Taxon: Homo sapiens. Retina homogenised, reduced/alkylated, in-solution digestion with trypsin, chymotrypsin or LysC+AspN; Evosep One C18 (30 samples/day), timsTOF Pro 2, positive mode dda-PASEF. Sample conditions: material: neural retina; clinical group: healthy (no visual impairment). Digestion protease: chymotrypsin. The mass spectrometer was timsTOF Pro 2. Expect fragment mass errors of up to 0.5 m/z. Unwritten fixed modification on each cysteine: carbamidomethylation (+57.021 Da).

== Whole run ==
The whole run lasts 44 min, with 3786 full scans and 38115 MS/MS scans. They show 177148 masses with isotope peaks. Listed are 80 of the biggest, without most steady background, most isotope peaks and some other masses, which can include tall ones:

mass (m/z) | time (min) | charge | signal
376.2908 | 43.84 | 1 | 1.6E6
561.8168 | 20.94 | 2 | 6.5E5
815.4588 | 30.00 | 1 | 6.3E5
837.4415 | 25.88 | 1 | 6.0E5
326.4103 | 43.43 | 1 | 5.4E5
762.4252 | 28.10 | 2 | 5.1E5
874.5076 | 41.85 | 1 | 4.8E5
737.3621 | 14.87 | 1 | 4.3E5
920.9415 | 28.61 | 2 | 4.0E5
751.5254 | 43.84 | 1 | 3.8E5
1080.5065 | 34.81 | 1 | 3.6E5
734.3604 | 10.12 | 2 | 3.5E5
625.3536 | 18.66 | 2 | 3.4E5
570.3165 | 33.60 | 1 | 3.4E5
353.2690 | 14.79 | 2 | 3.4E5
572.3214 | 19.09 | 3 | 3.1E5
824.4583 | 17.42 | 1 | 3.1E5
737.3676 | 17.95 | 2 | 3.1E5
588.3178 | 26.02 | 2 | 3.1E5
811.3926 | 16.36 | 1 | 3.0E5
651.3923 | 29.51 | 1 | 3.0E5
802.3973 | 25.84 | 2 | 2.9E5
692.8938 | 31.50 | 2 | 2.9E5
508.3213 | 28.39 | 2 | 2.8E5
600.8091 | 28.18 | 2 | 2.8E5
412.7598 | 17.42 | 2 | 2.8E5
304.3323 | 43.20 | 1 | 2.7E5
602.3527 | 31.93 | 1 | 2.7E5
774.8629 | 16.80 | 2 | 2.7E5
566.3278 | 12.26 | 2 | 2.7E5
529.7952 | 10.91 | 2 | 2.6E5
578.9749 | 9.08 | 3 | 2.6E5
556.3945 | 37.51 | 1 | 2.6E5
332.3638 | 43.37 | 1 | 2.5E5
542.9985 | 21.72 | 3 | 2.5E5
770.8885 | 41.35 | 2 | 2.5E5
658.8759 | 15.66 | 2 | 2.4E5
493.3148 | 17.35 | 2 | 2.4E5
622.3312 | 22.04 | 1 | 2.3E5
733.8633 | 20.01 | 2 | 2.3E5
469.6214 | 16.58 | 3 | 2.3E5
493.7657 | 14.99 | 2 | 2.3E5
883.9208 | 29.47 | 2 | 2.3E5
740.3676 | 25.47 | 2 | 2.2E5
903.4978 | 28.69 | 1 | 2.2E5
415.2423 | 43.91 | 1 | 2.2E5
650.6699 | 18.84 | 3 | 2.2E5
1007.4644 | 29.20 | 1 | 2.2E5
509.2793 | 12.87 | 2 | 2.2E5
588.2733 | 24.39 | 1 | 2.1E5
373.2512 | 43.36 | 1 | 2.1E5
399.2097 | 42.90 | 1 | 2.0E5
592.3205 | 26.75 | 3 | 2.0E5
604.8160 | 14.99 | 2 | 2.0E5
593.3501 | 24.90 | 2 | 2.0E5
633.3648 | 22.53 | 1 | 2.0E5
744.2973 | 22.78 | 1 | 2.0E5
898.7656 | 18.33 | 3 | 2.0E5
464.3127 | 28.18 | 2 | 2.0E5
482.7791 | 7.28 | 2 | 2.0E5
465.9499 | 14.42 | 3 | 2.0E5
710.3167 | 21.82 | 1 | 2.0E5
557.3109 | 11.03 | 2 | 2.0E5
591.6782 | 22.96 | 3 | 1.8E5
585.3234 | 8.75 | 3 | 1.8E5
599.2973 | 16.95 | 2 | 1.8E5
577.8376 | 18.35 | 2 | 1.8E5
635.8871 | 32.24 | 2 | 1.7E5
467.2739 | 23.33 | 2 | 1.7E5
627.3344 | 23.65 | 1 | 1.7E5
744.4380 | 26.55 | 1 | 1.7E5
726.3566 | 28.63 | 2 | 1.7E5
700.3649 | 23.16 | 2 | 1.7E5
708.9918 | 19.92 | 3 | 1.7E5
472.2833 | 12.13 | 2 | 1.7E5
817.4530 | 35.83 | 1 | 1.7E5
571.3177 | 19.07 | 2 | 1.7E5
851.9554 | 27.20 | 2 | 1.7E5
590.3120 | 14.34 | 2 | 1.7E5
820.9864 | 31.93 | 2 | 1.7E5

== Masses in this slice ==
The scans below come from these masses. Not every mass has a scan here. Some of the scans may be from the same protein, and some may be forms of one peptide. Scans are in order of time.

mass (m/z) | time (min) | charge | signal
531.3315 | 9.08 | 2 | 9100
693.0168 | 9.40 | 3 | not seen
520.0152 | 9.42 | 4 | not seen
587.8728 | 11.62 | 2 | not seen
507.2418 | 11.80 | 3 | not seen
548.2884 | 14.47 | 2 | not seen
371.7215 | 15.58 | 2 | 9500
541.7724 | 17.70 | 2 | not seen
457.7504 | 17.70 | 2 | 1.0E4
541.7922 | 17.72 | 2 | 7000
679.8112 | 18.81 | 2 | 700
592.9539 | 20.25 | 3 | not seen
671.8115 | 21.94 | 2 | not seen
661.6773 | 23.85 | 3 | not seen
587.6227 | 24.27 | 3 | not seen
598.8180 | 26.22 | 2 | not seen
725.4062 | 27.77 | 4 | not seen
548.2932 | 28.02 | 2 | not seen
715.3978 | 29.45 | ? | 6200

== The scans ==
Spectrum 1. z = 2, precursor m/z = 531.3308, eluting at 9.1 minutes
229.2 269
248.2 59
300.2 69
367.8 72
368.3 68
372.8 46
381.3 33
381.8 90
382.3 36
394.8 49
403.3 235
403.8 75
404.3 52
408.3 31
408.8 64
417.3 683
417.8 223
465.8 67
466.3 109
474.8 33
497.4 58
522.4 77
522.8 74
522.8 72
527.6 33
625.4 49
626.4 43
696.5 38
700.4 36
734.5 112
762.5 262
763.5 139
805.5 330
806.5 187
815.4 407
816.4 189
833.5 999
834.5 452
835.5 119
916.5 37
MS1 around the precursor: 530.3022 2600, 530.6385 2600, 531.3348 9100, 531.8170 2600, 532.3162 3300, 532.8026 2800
Peptide candidates: {"IRKVQHAPL": "99%"}
Peak assignments:
229.2 269 y2
248.2 59 unassigned
300.2 69 y3
367.8 72 unassigned
368.3 68 unassigned
372.8 46 unassigned
381.3 33 b3-NH3
381.8 90 b6++
382.3 36 unassigned
394.8 49 unassigned
403.3 235 unassigned
403.8 75 unassigned
404.3 52 unassigned
408.3 31 unassigned
408.8 64 unassigned
417.3 683 b7++
417.8 223 unassigned
465.8 67 unassigned
466.3 109 unassigned
474.8 33 y8++
497.4 58 b4
522.4 77 parent-H2O++
522.8 74 unassigned
522.8 72 unassigned
527.6 33 unassigned
625.4 49 b5
626.4 43 unassigned
696.5 38 unassigned
700.4 36 unassigned
734.5 112 a6
762.5 262 b6
763.5 139 b6 13C
805.5 330 unassigned
806.5 187 unassigned
815.4 407 b7-H2O
816.4 189 b7-H2O 13C
833.5 999 b7
834.5 452 b7 13C
835.5 119 unassigned
916.5 37 unassigned

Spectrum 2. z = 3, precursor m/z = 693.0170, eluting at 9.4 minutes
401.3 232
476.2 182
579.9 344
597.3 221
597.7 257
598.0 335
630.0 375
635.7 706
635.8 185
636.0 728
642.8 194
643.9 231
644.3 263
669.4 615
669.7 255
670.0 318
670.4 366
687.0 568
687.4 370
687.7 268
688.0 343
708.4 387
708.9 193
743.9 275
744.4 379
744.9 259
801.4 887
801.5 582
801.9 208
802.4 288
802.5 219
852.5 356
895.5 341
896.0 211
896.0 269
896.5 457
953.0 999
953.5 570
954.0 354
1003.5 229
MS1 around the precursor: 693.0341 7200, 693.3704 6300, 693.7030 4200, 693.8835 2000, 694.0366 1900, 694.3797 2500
Peptide candidates: {"ATDSTDAEEDKIPKKSSVR": "99%"}
Peak assignments:
401.3 232 y7++
476.2 182 b5
579.9 344 unassigned
597.3 221 unassigned
597.7 257 y16+++
598.0 335 unassigned
630.0 375 unassigned
635.7 706 unassigned
635.8 185 unassigned
636.0 728 y17+++
642.8 194 unassigned
643.9 231 y11++
644.3 263 unassigned
669.4 615 unassigned
669.7 255 y18+++
670.0 318 unassigned
670.4 366 unassigned
687.0 568 unassigned
687.4 370 unassigned
687.7 268 unassigned
688.0 343 unassigned
708.4 387 y12++
708.9 193 unassigned
743.9 275 y13++
744.4 379 unassigned
744.9 259 unassigned
801.4 887 unassigned
801.5 582 y7
801.9 208 unassigned
802.4 288 unassigned
802.5 219 unassigned
852.5 356 unassigned
895.5 341 y16++
896.0 211 unassigned
896.0 269 unassigned
896.5 457 unassigned
953.0 999 y17++
953.5 570 unassigned
954.0 354 unassigned
1003.5 229 y18++

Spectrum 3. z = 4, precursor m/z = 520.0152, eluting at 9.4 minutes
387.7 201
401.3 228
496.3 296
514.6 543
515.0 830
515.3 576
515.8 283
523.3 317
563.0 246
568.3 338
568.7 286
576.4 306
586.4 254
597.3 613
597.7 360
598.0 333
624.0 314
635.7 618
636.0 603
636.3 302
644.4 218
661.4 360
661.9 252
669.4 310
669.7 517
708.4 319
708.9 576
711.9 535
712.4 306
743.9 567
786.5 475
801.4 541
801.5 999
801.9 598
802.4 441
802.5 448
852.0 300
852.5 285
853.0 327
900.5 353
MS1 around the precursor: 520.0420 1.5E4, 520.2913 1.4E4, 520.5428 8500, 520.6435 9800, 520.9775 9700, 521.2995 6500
The same neutral mass as scan 2, at another charge and at about the same time. The peaks in common include scan 2's y7, y7++, y12++, y13++ and y18+++.
Peptide candidates: {"ATDSTDAEEDKIPKKSSVR": "99%"}
Peak assignments:
387.7 201 unassigned
401.3 228 y7++
496.3 296 y13+++
514.6 543 unassigned
515.0 830 unassigned
515.3 576 unassigned
515.8 283 unassigned
523.3 317 unassigned
563.0 246 unassigned
568.3 338 unassigned
568.7 286 y15+++
576.4 306 y5
586.4 254 unassigned
597.3 613 unassigned
597.7 360 unassigned
598.0 333 unassigned
624.0 314 unassigned
635.7 618 unassigned
636.0 603 unassigned
636.3 302 unassigned
644.4 218 unassigned
661.4 360 unassigned
661.9 252 unassigned
669.4 310 unassigned
669.7 517 y18+++
708.4 319 y12++
708.9 576 unassigned
711.9 535 unassigned
712.4 306 unassigned
743.9 567 y13++
786.5 475 unassigned
801.4 541 unassigned
801.5 999 y7
801.9 598 unassigned
802.4 441 unassigned
802.5 448 unassigned
852.0 300 y15++
852.5 285 unassigned
853.0 327 unassigned
900.5 353 unassigned

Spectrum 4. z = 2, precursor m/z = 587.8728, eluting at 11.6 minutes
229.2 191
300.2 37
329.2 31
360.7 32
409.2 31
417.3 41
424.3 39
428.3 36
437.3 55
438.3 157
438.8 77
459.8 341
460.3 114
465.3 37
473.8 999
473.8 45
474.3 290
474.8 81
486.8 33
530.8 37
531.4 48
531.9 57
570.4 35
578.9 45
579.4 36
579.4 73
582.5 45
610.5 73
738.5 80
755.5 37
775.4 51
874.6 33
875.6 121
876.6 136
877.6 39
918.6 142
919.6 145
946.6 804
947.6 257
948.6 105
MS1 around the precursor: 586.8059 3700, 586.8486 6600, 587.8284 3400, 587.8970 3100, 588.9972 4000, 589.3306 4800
Against scan 1, this peptide measures about 113.08 Da heavier. Shared peaks include scan 1's y2 and y3. Shifted by that mass, divided by the ion's charge: that scan's b4 to 610.5 (b5 here), b5 to 738.5 (b6 here), b6 to 875.6 (b7 here), b6++ to 438.3 (b7++ here), b7 to 946.6 (b8 here).
Peptide candidates: {"LIRKVQHAPL": "99%"}
Peak assignments:
229.2 191 y2
300.2 37 y3
329.2 31 unassigned
360.7 32 unassigned
409.2 31 unassigned
417.3 41 unassigned
424.3 39 unassigned
428.3 36 unassigned
437.3 55 y4
438.3 157 b7++
438.8 77 unassigned
459.8 341 unassigned
460.3 114 unassigned
465.3 37 unassigned
473.8 999 b8++
473.8 45 unassigned
474.3 290 unassigned
474.8 81 unassigned
486.8 33 unassigned
530.8 37 unassigned
531.4 48 y9++
531.9 57 unassigned
570.4 35 unassigned
578.9 45 parent-H2O++
579.4 36 unassigned
579.4 73 unassigned
582.5 45 a5
610.5 73 b5
738.5 80 b6
755.5 37 unassigned
775.4 51 y7-NH3
874.6 33 unassigned
875.6 121 b7
876.6 136 unassigned
877.6 39 unassigned
918.6 142 a8
919.6 145 unassigned
946.6 804 b8
947.6 257 b8 13C
948.6 105 y8

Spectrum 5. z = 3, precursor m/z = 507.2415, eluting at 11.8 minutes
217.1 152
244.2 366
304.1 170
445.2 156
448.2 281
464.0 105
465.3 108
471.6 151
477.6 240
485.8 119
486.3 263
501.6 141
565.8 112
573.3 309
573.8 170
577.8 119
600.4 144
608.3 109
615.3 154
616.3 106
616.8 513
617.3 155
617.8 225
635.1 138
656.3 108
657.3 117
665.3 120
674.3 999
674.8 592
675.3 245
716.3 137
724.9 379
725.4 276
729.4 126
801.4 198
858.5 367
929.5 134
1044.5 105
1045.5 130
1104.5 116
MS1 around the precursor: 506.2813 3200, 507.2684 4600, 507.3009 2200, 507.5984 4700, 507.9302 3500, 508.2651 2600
Against scan 2, this peptide measures about 557.33 Da lighter. Shifted by that mass, divided by the ion's charge: that scan's y7 to 244.2 (y2 here), y13++ to 465.3 (y8++ here), y16++ to 616.8 (y11++ here), y17++ to 674.3 (y12++ here), y18++ to 724.9 (y13++ here).
Peptide candidates: {"ATDSTDAEEDKIPK": "99%"}
Peak assignments:
217.1 152 unassigned
244.2 366 y2
304.1 170 unassigned
445.2 156 unassigned
448.2 281 a5
464.0 105 unassigned
465.3 108 y8++
471.6 151 unassigned
477.6 240 unassigned
485.8 119 unassigned
486.3 263 unassigned
501.6 141 parent-H2O+++
565.8 112 unassigned
573.3 309 y10++
573.8 170 unassigned
577.8 119 unassigned
600.4 144 y5
608.3 109 unassigned
615.3 154 unassigned
616.3 106 unassigned
616.8 513 y11++
617.3 155 unassigned
617.8 225 unassigned
635.1 138 unassigned
656.3 108 unassigned
657.3 117 unassigned
665.3 120 unassigned
674.3 999 y12++
674.8 592 unassigned
675.3 245 unassigned
716.3 137 unassigned
724.9 379 y13++
725.4 276 unassigned
729.4 126 y6
801.4 198 unassigned
858.5 367 y7
929.5 134 y8
1044.5 105 y9
1045.5 130 unassigned
1104.5 116 unassigned

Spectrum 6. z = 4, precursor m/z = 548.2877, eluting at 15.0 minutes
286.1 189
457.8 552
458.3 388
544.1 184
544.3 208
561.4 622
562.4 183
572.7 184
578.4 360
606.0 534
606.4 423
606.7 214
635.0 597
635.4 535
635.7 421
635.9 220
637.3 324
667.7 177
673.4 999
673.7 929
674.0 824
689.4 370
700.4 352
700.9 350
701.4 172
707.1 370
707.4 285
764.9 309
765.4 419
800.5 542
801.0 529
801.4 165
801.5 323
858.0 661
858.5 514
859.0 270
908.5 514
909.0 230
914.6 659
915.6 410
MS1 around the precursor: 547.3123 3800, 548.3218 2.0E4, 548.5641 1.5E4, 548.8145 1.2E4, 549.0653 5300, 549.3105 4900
Against scan 3, the neutral mass is about 113.09 Da heavier. Moved by the same mass, divided by the ion's charge: that scan's y5 to 689.4 (y6 here), y7 to 914.6 (y8 here), y12++ to 764.9 (y13++ here), y13++ to 800.5 (y14++ here), y15++ to 908.5 (y16++ here).
Peptide candidates: {"ATDSTDAEEDKIPKKSSVRL": "99%"}
Peak assignments:
286.1 189 unassigned
457.8 552 unassigned
458.3 388 unassigned
544.1 184 unassigned
544.3 208 unassigned
561.4 622 y5
562.4 183 y5 13C
572.7 184 y15+++
578.4 360 y10++
606.0 534 unassigned
606.4 423 y16+++
606.7 214 unassigned
635.0 597 y17+++ or b18+++
635.4 535 unassigned
635.7 421 unassigned
635.9 220 unassigned
637.3 324 unassigned
667.7 177 unassigned
673.4 999 unassigned
673.7 929 y18+++
674.0 824 unassigned
689.4 370 y6
700.4 352 y12++
700.9 350 unassigned
701.4 172 unassigned
707.1 370 unassigned
707.4 285 y19+++
764.9 309 y13++
765.4 419 unassigned
800.5 542 y14++
801.0 529 unassigned
801.4 165 unassigned
801.5 323 unassigned
858.0 661 y15++
858.5 514 unassigned
859.0 270 unassigned
908.5 514 y16++
909.0 230 unassigned
914.6 659 y8
915.6 410 y8 13C

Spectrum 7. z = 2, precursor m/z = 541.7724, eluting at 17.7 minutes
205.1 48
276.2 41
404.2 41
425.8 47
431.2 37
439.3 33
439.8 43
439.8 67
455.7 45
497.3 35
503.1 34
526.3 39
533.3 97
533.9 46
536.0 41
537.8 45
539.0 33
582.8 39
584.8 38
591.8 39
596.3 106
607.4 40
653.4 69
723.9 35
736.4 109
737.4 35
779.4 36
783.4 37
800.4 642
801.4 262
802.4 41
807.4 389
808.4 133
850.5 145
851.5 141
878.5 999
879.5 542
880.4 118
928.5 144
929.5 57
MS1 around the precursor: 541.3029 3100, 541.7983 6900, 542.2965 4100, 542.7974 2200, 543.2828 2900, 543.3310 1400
Peptide candidates: {"GPQPRAEAAW": "99%"}
Peak assignments:
205.1 48 y1
276.2 41 y2
404.2 41 unassigned
425.8 47 unassigned
431.2 37 unassigned
439.3 33 unassigned
439.8 43 unassigned
439.8 67 unassigned
455.7 45 unassigned
497.3 35 unassigned
503.1 34 unassigned
526.3 39 unassigned
533.3 97 unassigned
533.9 46 unassigned
536.0 41 unassigned
537.8 45 unassigned
539.0 33 unassigned
582.8 39 unassigned
584.8 38 unassigned
591.8 39 unassigned
596.3 106 unassigned
607.4 40 b6
653.4 69 unassigned
723.9 35 unassigned
736.4 109 b7
737.4 35 b7 13C
779.4 36 a8
783.4 37 y7-NH3
800.4 642 y7
801.4 262 y7 13C
802.4 41 unassigned
807.4 389 b8
808.4 133 b8 13C
850.5 145 a9
851.5 141 unassigned
878.5 999 b9
879.5 542 b9 13C
880.4 118 unassigned
928.5 144 y8
929.5 57 y8 13C

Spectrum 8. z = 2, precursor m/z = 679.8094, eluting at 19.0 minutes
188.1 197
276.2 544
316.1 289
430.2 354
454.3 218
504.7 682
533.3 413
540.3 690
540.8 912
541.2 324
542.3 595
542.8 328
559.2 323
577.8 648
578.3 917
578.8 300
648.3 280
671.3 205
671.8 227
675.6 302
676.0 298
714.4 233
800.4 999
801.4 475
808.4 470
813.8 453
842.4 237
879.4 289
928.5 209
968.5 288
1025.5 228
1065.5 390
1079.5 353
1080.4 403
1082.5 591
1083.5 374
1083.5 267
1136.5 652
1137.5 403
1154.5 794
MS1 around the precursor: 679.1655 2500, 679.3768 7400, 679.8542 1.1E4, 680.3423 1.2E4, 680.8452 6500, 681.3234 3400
Relative to scan 7, this peptide measures about 276.07 Da heavier. The peaks in common include that scan's y2, y7 and y8. Shifted by that mass: scan 7's b8 to 1083.5 (b10 here), b9 to 1154.5 (b11 here).
Peptide candidates: {"EM[Oxidation]GPQPRAEAAW": "99%"}
Peak assignments:
188.1 197 y1-NH3
276.2 544 y2
316.1 289 b3-H2O
430.2 354 unassigned
454.3 218 unassigned
504.7 682 unassigned
533.3 413 unassigned
540.3 690 unassigned
540.8 912 unassigned
541.2 324 unassigned
542.3 595 unassigned
542.8 328 unassigned
559.2 323 b5
577.8 648 b11++
578.3 917 unassigned
578.8 300 unassigned
648.3 280 unassigned
671.3 205 unassigned
671.8 227 unassigned
675.6 302 unassigned
676.0 298 unassigned
714.4 233 unassigned
800.4 999 y7
801.4 475 y7 13C
808.4 470 unassigned
813.8 453 unassigned
842.4 237 unassigned
879.4 289 unassigned
928.5 209 y8
968.5 288 unassigned
1025.5 228 y9
1065.5 390 b10-H2O or y10-NH3
1079.5 353 unassigned
1080.4 403 unassigned
1082.5 591 y10
1083.5 374 unassigned
1083.5 267 b10
1136.5 652 b11-H2O
1137.5 403 b11-H2O 13C
1154.5 794 b11

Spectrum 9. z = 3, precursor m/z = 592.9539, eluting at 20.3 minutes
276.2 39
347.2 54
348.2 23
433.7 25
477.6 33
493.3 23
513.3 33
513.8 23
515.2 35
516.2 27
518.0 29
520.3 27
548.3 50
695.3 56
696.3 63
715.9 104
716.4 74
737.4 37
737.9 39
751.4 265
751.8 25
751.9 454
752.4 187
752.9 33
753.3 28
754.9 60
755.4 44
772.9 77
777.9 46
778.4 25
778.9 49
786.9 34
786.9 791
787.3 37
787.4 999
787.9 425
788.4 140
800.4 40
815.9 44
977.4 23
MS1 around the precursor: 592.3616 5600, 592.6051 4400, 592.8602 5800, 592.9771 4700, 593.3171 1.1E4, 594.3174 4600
Relative to scan 8, the neutral mass is about 418.24 Da heavier. Recurring here: scan 8's y2 and y7. Moved by the same mass, divided by the ion's charge: that scan's b5 to 977.4 (b9 here), b11++ to 786.9 (b15++ here).
Peptide candidates: {"HAPLEM[Oxidation]GPQPRAEAAW": "90%"}
Peak assignments:
276.2 39 y2
347.2 54 y3
348.2 23 unassigned
433.7 25 unassigned
477.6 33 unassigned
493.3 23 unassigned
513.3 33 y9++
513.8 23 unassigned
515.2 35 unassigned
516.2 27 unassigned
518.0 29 unassigned
520.3 27 a5
548.3 50 b5
695.3 56 b6
696.3 63 unassigned
715.9 104 b13++
716.4 74 unassigned
737.4 37 unassigned
737.9 39 unassigned
751.4 265 b14++
751.8 25 unassigned
751.9 454 unassigned
752.4 187 unassigned
752.9 33 unassigned
753.3 28 unassigned
754.9 60 unassigned
755.4 44 unassigned
772.9 77 unassigned
777.9 46 unassigned
778.4 25 unassigned
778.9 49 unassigned
786.9 34 unassigned
786.9 791 b15++
787.3 37 unassigned
787.4 999 unassigned
787.9 425 unassigned
788.4 140 unassigned
800.4 40 y7
815.9 44 unassigned
977.4 23 b9

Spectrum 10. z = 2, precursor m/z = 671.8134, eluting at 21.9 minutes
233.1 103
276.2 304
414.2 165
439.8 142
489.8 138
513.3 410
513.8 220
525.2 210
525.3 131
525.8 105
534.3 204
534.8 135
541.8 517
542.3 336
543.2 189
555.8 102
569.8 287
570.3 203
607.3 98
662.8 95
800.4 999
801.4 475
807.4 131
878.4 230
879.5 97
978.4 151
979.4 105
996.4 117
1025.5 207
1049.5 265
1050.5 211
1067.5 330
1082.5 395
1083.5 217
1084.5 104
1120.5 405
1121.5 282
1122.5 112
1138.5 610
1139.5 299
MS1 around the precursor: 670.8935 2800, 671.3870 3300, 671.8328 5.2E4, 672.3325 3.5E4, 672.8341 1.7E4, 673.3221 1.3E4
Relative to scan 8, the neutral mass is about 15.99 Da lighter. Shared peaks include that scan's y2, y7, y9 and y10. Shifted by that mass, divided by the ion's charge: scan 8's b5 to 543.2, b10 to 1067.5, b11 to 1138.5, b11++ to 569.8.
Peptide candidates: {"EMGPQPRAEAAW": "99%"}
Peak assignments:
233.1 103 a2
276.2 304 y2
414.2 165 unassigned
439.8 142 unassigned
489.8 138 unassigned
513.3 410 y9++
513.8 220 unassigned
525.2 210 b5-H2O
525.3 131 unassigned
525.8 105 unassigned
534.3 204 b10++
534.8 135 unassigned
541.8 517 y10++
542.3 336 unassigned
543.2 189 b5
555.8 102 unassigned
569.8 287 b11++
570.3 203 unassigned
607.3 98 y11++
662.8 95 parent-H2O++
800.4 999 y7
801.4 475 y7 13C
807.4 131 unassigned
878.4 230 unassigned
879.5 97 unassigned
978.4 151 b9-H2O
979.4 105 unassigned
996.4 117 b9
1025.5 207 y9
1049.5 265 b10-H2O
1050.5 211 unassigned
1067.5 330 b10
1082.5 395 y10
1083.5 217 y10 13C
1084.5 104 unassigned
1120.5 405 b11-H2O
1121.5 282 unassigned
1122.5 112 unassigned
1138.5 610 b11
1139.5 299 b11 13C

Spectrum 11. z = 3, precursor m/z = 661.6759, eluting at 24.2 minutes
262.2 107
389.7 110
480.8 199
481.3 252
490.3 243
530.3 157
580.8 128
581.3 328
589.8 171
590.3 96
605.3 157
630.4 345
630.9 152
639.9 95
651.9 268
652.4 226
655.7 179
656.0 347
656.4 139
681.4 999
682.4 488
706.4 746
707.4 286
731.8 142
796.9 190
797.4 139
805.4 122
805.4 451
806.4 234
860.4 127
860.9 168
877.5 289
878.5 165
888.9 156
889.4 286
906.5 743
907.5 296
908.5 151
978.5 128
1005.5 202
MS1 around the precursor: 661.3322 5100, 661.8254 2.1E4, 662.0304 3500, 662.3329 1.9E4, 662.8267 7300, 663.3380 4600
Peptide candidates: {"FHGEPIPVTVTVTNNTEK": "90%"}
Peak assignments:
262.2 107 unassigned
389.7 110 b7++
480.8 199 b9-H2O++
481.3 252 unassigned
490.3 243 unassigned
530.3 157 b10-H2O++
580.8 128 b11-H2O++
581.3 328 unassigned
589.8 171 b11++
590.3 96 unassigned
605.3 157 y5
630.4 345 b12-H2O++
630.9 152 unassigned
639.9 95 unassigned
651.9 268 y12++
652.4 226 unassigned
655.7 179 unassigned
656.0 347 parent-H2O+++
656.4 139 unassigned
681.4 999 b6
682.4 488 b6 13C
706.4 746 y6
707.4 286 y6 13C
731.8 142 unassigned
796.9 190 unassigned
797.4 139 unassigned
805.4 122 unassigned
805.4 451 y7
806.4 234 y7 13C
860.4 127 unassigned
860.9 168 unassigned
877.5 289 b8
878.5 165 b8 13C
888.9 156 unassigned
889.4 286 y8-NH3
906.5 743 y8
907.5 296 y8 13C
908.5 151 unassigned
978.5 128 b9
1005.5 202 y9

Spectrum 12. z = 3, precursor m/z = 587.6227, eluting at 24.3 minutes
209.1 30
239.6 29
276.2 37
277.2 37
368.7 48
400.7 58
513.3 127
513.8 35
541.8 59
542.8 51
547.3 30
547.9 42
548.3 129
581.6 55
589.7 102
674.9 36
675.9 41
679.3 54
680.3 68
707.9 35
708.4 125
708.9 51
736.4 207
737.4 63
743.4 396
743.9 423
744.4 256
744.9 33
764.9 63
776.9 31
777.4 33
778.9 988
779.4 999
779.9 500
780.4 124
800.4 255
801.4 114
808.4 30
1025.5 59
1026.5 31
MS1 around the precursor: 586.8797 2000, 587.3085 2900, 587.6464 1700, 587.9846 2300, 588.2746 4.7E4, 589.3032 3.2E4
Compared with scan 9, the neutral mass is about 15.99 Da lighter. Recurring here: that scan's b5, y2, y7 and y9++. Shifted by that mass, divided by the ion's charge: scan 9's b6 to 679.3, b13++ to 707.9, b14++ to 743.4, b15++ to 778.9.
Peptide candidates: {"HAPLEMGPQPRAEAAW": "99%"}
Peak assignments:
209.1 30 b2
239.6 29 unassigned
276.2 37 y2
277.2 37 unassigned
368.7 48 b7++
400.7 58 y7++
513.3 127 y9++
513.8 35 unassigned
541.8 59 y10++
542.8 51 unassigned
547.3 30 y5
547.9 42 unassigned
548.3 129 b5
581.6 55 unassigned
589.7 102 unassigned
674.9 36 unassigned
675.9 41 unassigned
679.3 54 b6
680.3 68 unassigned
707.9 35 b13++
708.4 125 unassigned
708.9 51 unassigned
736.4 207 b7
737.4 63 b7 13C
743.4 396 b14++
743.9 423 unassigned
744.4 256 unassigned
744.9 33 unassigned
764.9 63 unassigned
776.9 31 y14++
777.4 33 unassigned
778.9 988 b15++
779.4 999 unassigned
779.9 500 unassigned
780.4 124 unassigned
800.4 255 y7
801.4 114 y7 13C
808.4 30 unassigned
1025.5 59 y9
1026.5 31 y9 13C

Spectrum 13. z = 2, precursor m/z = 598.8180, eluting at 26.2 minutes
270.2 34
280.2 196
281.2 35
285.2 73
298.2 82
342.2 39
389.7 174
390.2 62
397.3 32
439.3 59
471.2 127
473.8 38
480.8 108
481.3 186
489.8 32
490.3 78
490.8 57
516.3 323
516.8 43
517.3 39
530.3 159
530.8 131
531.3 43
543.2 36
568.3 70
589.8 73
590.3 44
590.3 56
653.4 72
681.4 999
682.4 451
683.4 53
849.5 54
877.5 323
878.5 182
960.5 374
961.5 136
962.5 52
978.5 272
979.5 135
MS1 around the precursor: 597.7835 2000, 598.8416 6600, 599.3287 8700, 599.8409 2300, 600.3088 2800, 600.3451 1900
Compared with scan 11, this peptide measures about 786.38 Da lighter. The peaks in common include that scan's b6, b7++, b8 and b9.
Peptide candidates: {"FHGEPIPVTVT": "99%"}
Peak assignments:
270.2 34 unassigned
280.2 196 unassigned
281.2 35 unassigned
285.2 73 b2
298.2 82 unassigned
342.2 39 b3
389.7 174 b7++
390.2 62 unassigned
397.3 32 unassigned
439.3 59 unassigned
471.2 127 b4
473.8 38 unassigned
480.8 108 b9-H2O++
481.3 186 unassigned
489.8 32 unassigned
490.3 78 unassigned
490.8 57 unassigned
516.3 323 y5
516.8 43 unassigned
517.3 39 unassigned
530.3 159 b10-H2O++
530.8 131 unassigned
531.3 43 unassigned
543.2 36 unassigned
568.3 70 b5
589.8 73 parent-H2O++
590.3 44 unassigned
590.3 56 unassigned
653.4 72 a6
681.4 999 b6
682.4 451 b6 13C
683.4 53 unassigned
849.5 54 a8
877.5 323 b8
878.5 182 b8 13C
960.5 374 b9-H2O
961.5 136 b9-H2O 13C
962.5 52 unassigned
978.5 272 b9
979.5 135 b9 13C

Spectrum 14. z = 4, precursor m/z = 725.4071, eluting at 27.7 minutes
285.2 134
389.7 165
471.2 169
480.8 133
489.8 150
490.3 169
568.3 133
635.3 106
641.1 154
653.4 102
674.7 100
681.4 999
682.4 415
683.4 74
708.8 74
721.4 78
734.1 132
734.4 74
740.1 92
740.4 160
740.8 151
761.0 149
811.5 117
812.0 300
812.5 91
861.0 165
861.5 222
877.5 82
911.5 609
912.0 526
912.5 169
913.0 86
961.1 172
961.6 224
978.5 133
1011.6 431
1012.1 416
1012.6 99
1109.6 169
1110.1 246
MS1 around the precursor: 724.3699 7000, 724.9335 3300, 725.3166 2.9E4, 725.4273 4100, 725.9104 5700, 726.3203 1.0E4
Against scan 11, this peptide measures about 915.59 Da heavier. Shared peaks include scan 11's b6, b7++, b8 and b9. Moved by the same mass, divided by the ion's charge: that scan's y12++ to 1110.1 (y20++ here).
Peptide candidates: {"FHGEPIPVTVTVTNNTEKTVKKIKAF": "99%"}
Peak assignments:
285.2 134 b2
389.7 165 b7++
471.2 169 b4
480.8 133 unassigned
489.8 150 b9++
490.3 169 unassigned
568.3 133 b5
635.3 106 unassigned
641.1 154 unassigned
653.4 102 a6
674.7 100 unassigned
681.4 999 b6
682.4 415 b6 13C
683.4 74 unassigned
708.8 74 unassigned
721.4 78 unassigned
734.1 132 unassigned
734.4 74 y6
740.1 92 unassigned
740.4 160 y20+++
740.8 151 unassigned
761.0 149 y13++
811.5 117 y14++
812.0 300 unassigned
812.5 91 unassigned
861.0 165 y15++
861.5 222 unassigned
877.5 82 b8
911.5 609 y16++
912.0 526 unassigned
912.5 169 unassigned
913.0 86 unassigned
961.1 172 y17++
961.6 224 unassigned
978.5 133 b9
1011.6 431 y18++
1012.1 416 unassigned
1012.6 99 unassigned
1109.6 169 unassigned
1110.1 246 y20++

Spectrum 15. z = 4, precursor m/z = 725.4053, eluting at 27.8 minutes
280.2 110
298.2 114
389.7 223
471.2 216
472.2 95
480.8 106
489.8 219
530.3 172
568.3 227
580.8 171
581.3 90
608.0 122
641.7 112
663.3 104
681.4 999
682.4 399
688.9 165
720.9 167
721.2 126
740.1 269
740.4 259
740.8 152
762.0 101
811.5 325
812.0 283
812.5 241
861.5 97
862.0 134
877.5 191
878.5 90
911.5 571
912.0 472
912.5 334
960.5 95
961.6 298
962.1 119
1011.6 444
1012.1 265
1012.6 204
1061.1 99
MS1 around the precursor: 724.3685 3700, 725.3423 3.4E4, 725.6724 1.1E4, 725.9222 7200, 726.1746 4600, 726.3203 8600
Same precursor as scan 14 and at about the same time. The peaks in common include scan 14's b6, b7++, b8, b9++, y14++, y16++, y18++ and y20+++.
Peptide candidates: {"FHGEPIPVTVTVTNNTEKTVKKIKAF": "90%"}
Peak assignments:
280.2 110 unassigned
298.2 114 unassigned
389.7 223 b7++
471.2 216 b4
472.2 95 unassigned
480.8 106 unassigned
489.8 219 b9++
530.3 172 unassigned
568.3 227 b5
580.8 171 unassigned
581.3 90 unassigned
608.0 122 unassigned
641.7 112 unassigned
663.3 104 b6-H2O
681.4 999 b6
682.4 399 b6 13C
688.9 165 unassigned
720.9 167 parent-H2O++++
721.2 126 unassigned
740.1 269 unassigned
740.4 259 y20+++
740.8 152 unassigned
762.0 101 unassigned
811.5 325 y14++
812.0 283 unassigned
812.5 241 unassigned
861.5 97 unassigned
862.0 134 unassigned
877.5 191 b8
878.5 90 b8 13C
911.5 571 y16++
912.0 472 unassigned
912.5 334 unassigned
960.5 95 b9-H2O
961.6 298 unassigned
962.1 119 unassigned
1011.6 444 y18++
1012.1 265 unassigned
1012.6 204 unassigned
1061.1 99 y19++

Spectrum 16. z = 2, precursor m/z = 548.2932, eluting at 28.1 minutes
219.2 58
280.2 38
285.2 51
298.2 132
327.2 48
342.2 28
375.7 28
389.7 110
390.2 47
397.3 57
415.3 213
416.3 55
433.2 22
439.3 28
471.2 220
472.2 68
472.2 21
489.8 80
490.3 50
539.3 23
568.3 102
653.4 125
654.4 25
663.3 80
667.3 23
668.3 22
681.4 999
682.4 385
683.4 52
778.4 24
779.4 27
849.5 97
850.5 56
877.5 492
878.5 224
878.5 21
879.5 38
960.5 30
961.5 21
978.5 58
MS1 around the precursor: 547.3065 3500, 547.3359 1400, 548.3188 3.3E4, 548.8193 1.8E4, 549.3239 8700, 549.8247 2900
Compared with scan 13, this peptide measures about 101.05 Da lighter. The peaks in common include scan 13's b2, b3, b4, b5, b6, b7++, b8 and b9. Moved by the same mass: that scan's y5 to 415.3 (y4 here).
Peptide candidates: {"FHGEPIPVTV": "99%"}
Peak assignments:
219.2 58 y2
280.2 38 unassigned
285.2 51 b2
298.2 132 unassigned
327.2 48 unassigned
342.2 28 b3
375.7 28 unassigned
389.7 110 b7++
390.2 47 unassigned
397.3 57 y4-H2O
415.3 213 y4
416.3 55 y4 13C
433.2 22 unassigned
439.3 28 unassigned
471.2 220 b4
472.2 68 b4 13C
472.2 21 unassigned
489.8 80 b9++
490.3 50 unassigned
539.3 23 parent-H2O++
568.3 102 b5
653.4 125 a6
654.4 25 unassigned
663.3 80 b6-H2O
667.3 23 unassigned
668.3 22 unassigned
681.4 999 b6
682.4 385 b6 13C
683.4 52 unassigned
778.4 24 b7
779.4 27 unassigned
849.5 97 a8
850.5 56 unassigned
877.5 492 b8
878.5 224 b8 13C
878.5 21 unassigned
879.5 38 unassigned
960.5 30 b9-H2O
961.5 21 b9-H2O 13C
978.5 58 b9

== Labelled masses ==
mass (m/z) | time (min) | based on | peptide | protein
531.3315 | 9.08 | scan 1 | IRKVQHAPL | SAG
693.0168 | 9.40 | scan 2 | ATDSTDAEEDKIPKKSSVR | SAG
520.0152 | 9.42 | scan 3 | ATDSTDAEEDKIPKKSSVR | SAG
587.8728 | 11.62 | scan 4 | LIRKVQHAPL | SAG
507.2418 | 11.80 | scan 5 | ATDSTDAEEDKIPK | SAG
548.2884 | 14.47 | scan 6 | ATDSTDAEEDKIPKKSSVRL | SAG
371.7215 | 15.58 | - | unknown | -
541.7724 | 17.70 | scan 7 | GPQPRAEAAW | SAG
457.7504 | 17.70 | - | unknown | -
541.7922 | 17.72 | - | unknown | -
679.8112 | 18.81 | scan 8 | EM[Oxidation]GPQPRAEAAW | SAG
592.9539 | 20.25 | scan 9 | HAPLEM[Oxidation]GPQPRAEAAW | SAG
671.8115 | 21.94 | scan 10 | EMGPQPRAEAAW | SAG
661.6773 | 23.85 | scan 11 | FHGEPIPVTVTVTNNTEK | SAG
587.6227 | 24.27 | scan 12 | HAPLEMGPQPRAEAAW | SAG
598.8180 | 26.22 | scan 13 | FHGEPIPVTVT | SAG
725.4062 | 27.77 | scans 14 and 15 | FHGEPIPVTVTVTNNTEKTVKKIKAF | SAG
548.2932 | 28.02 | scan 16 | FHGEPIPVTV | SAG
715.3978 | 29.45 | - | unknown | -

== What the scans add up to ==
- Scans 1, 2, 3, 4, 5, 6, 7, 8, 9, 10, 11, 12, 13, 14, 15 and 16: 12 peptides of S-arrestin (SAG, P10523). These scans cover residues 157-198 and 219-244 of its 405 residues.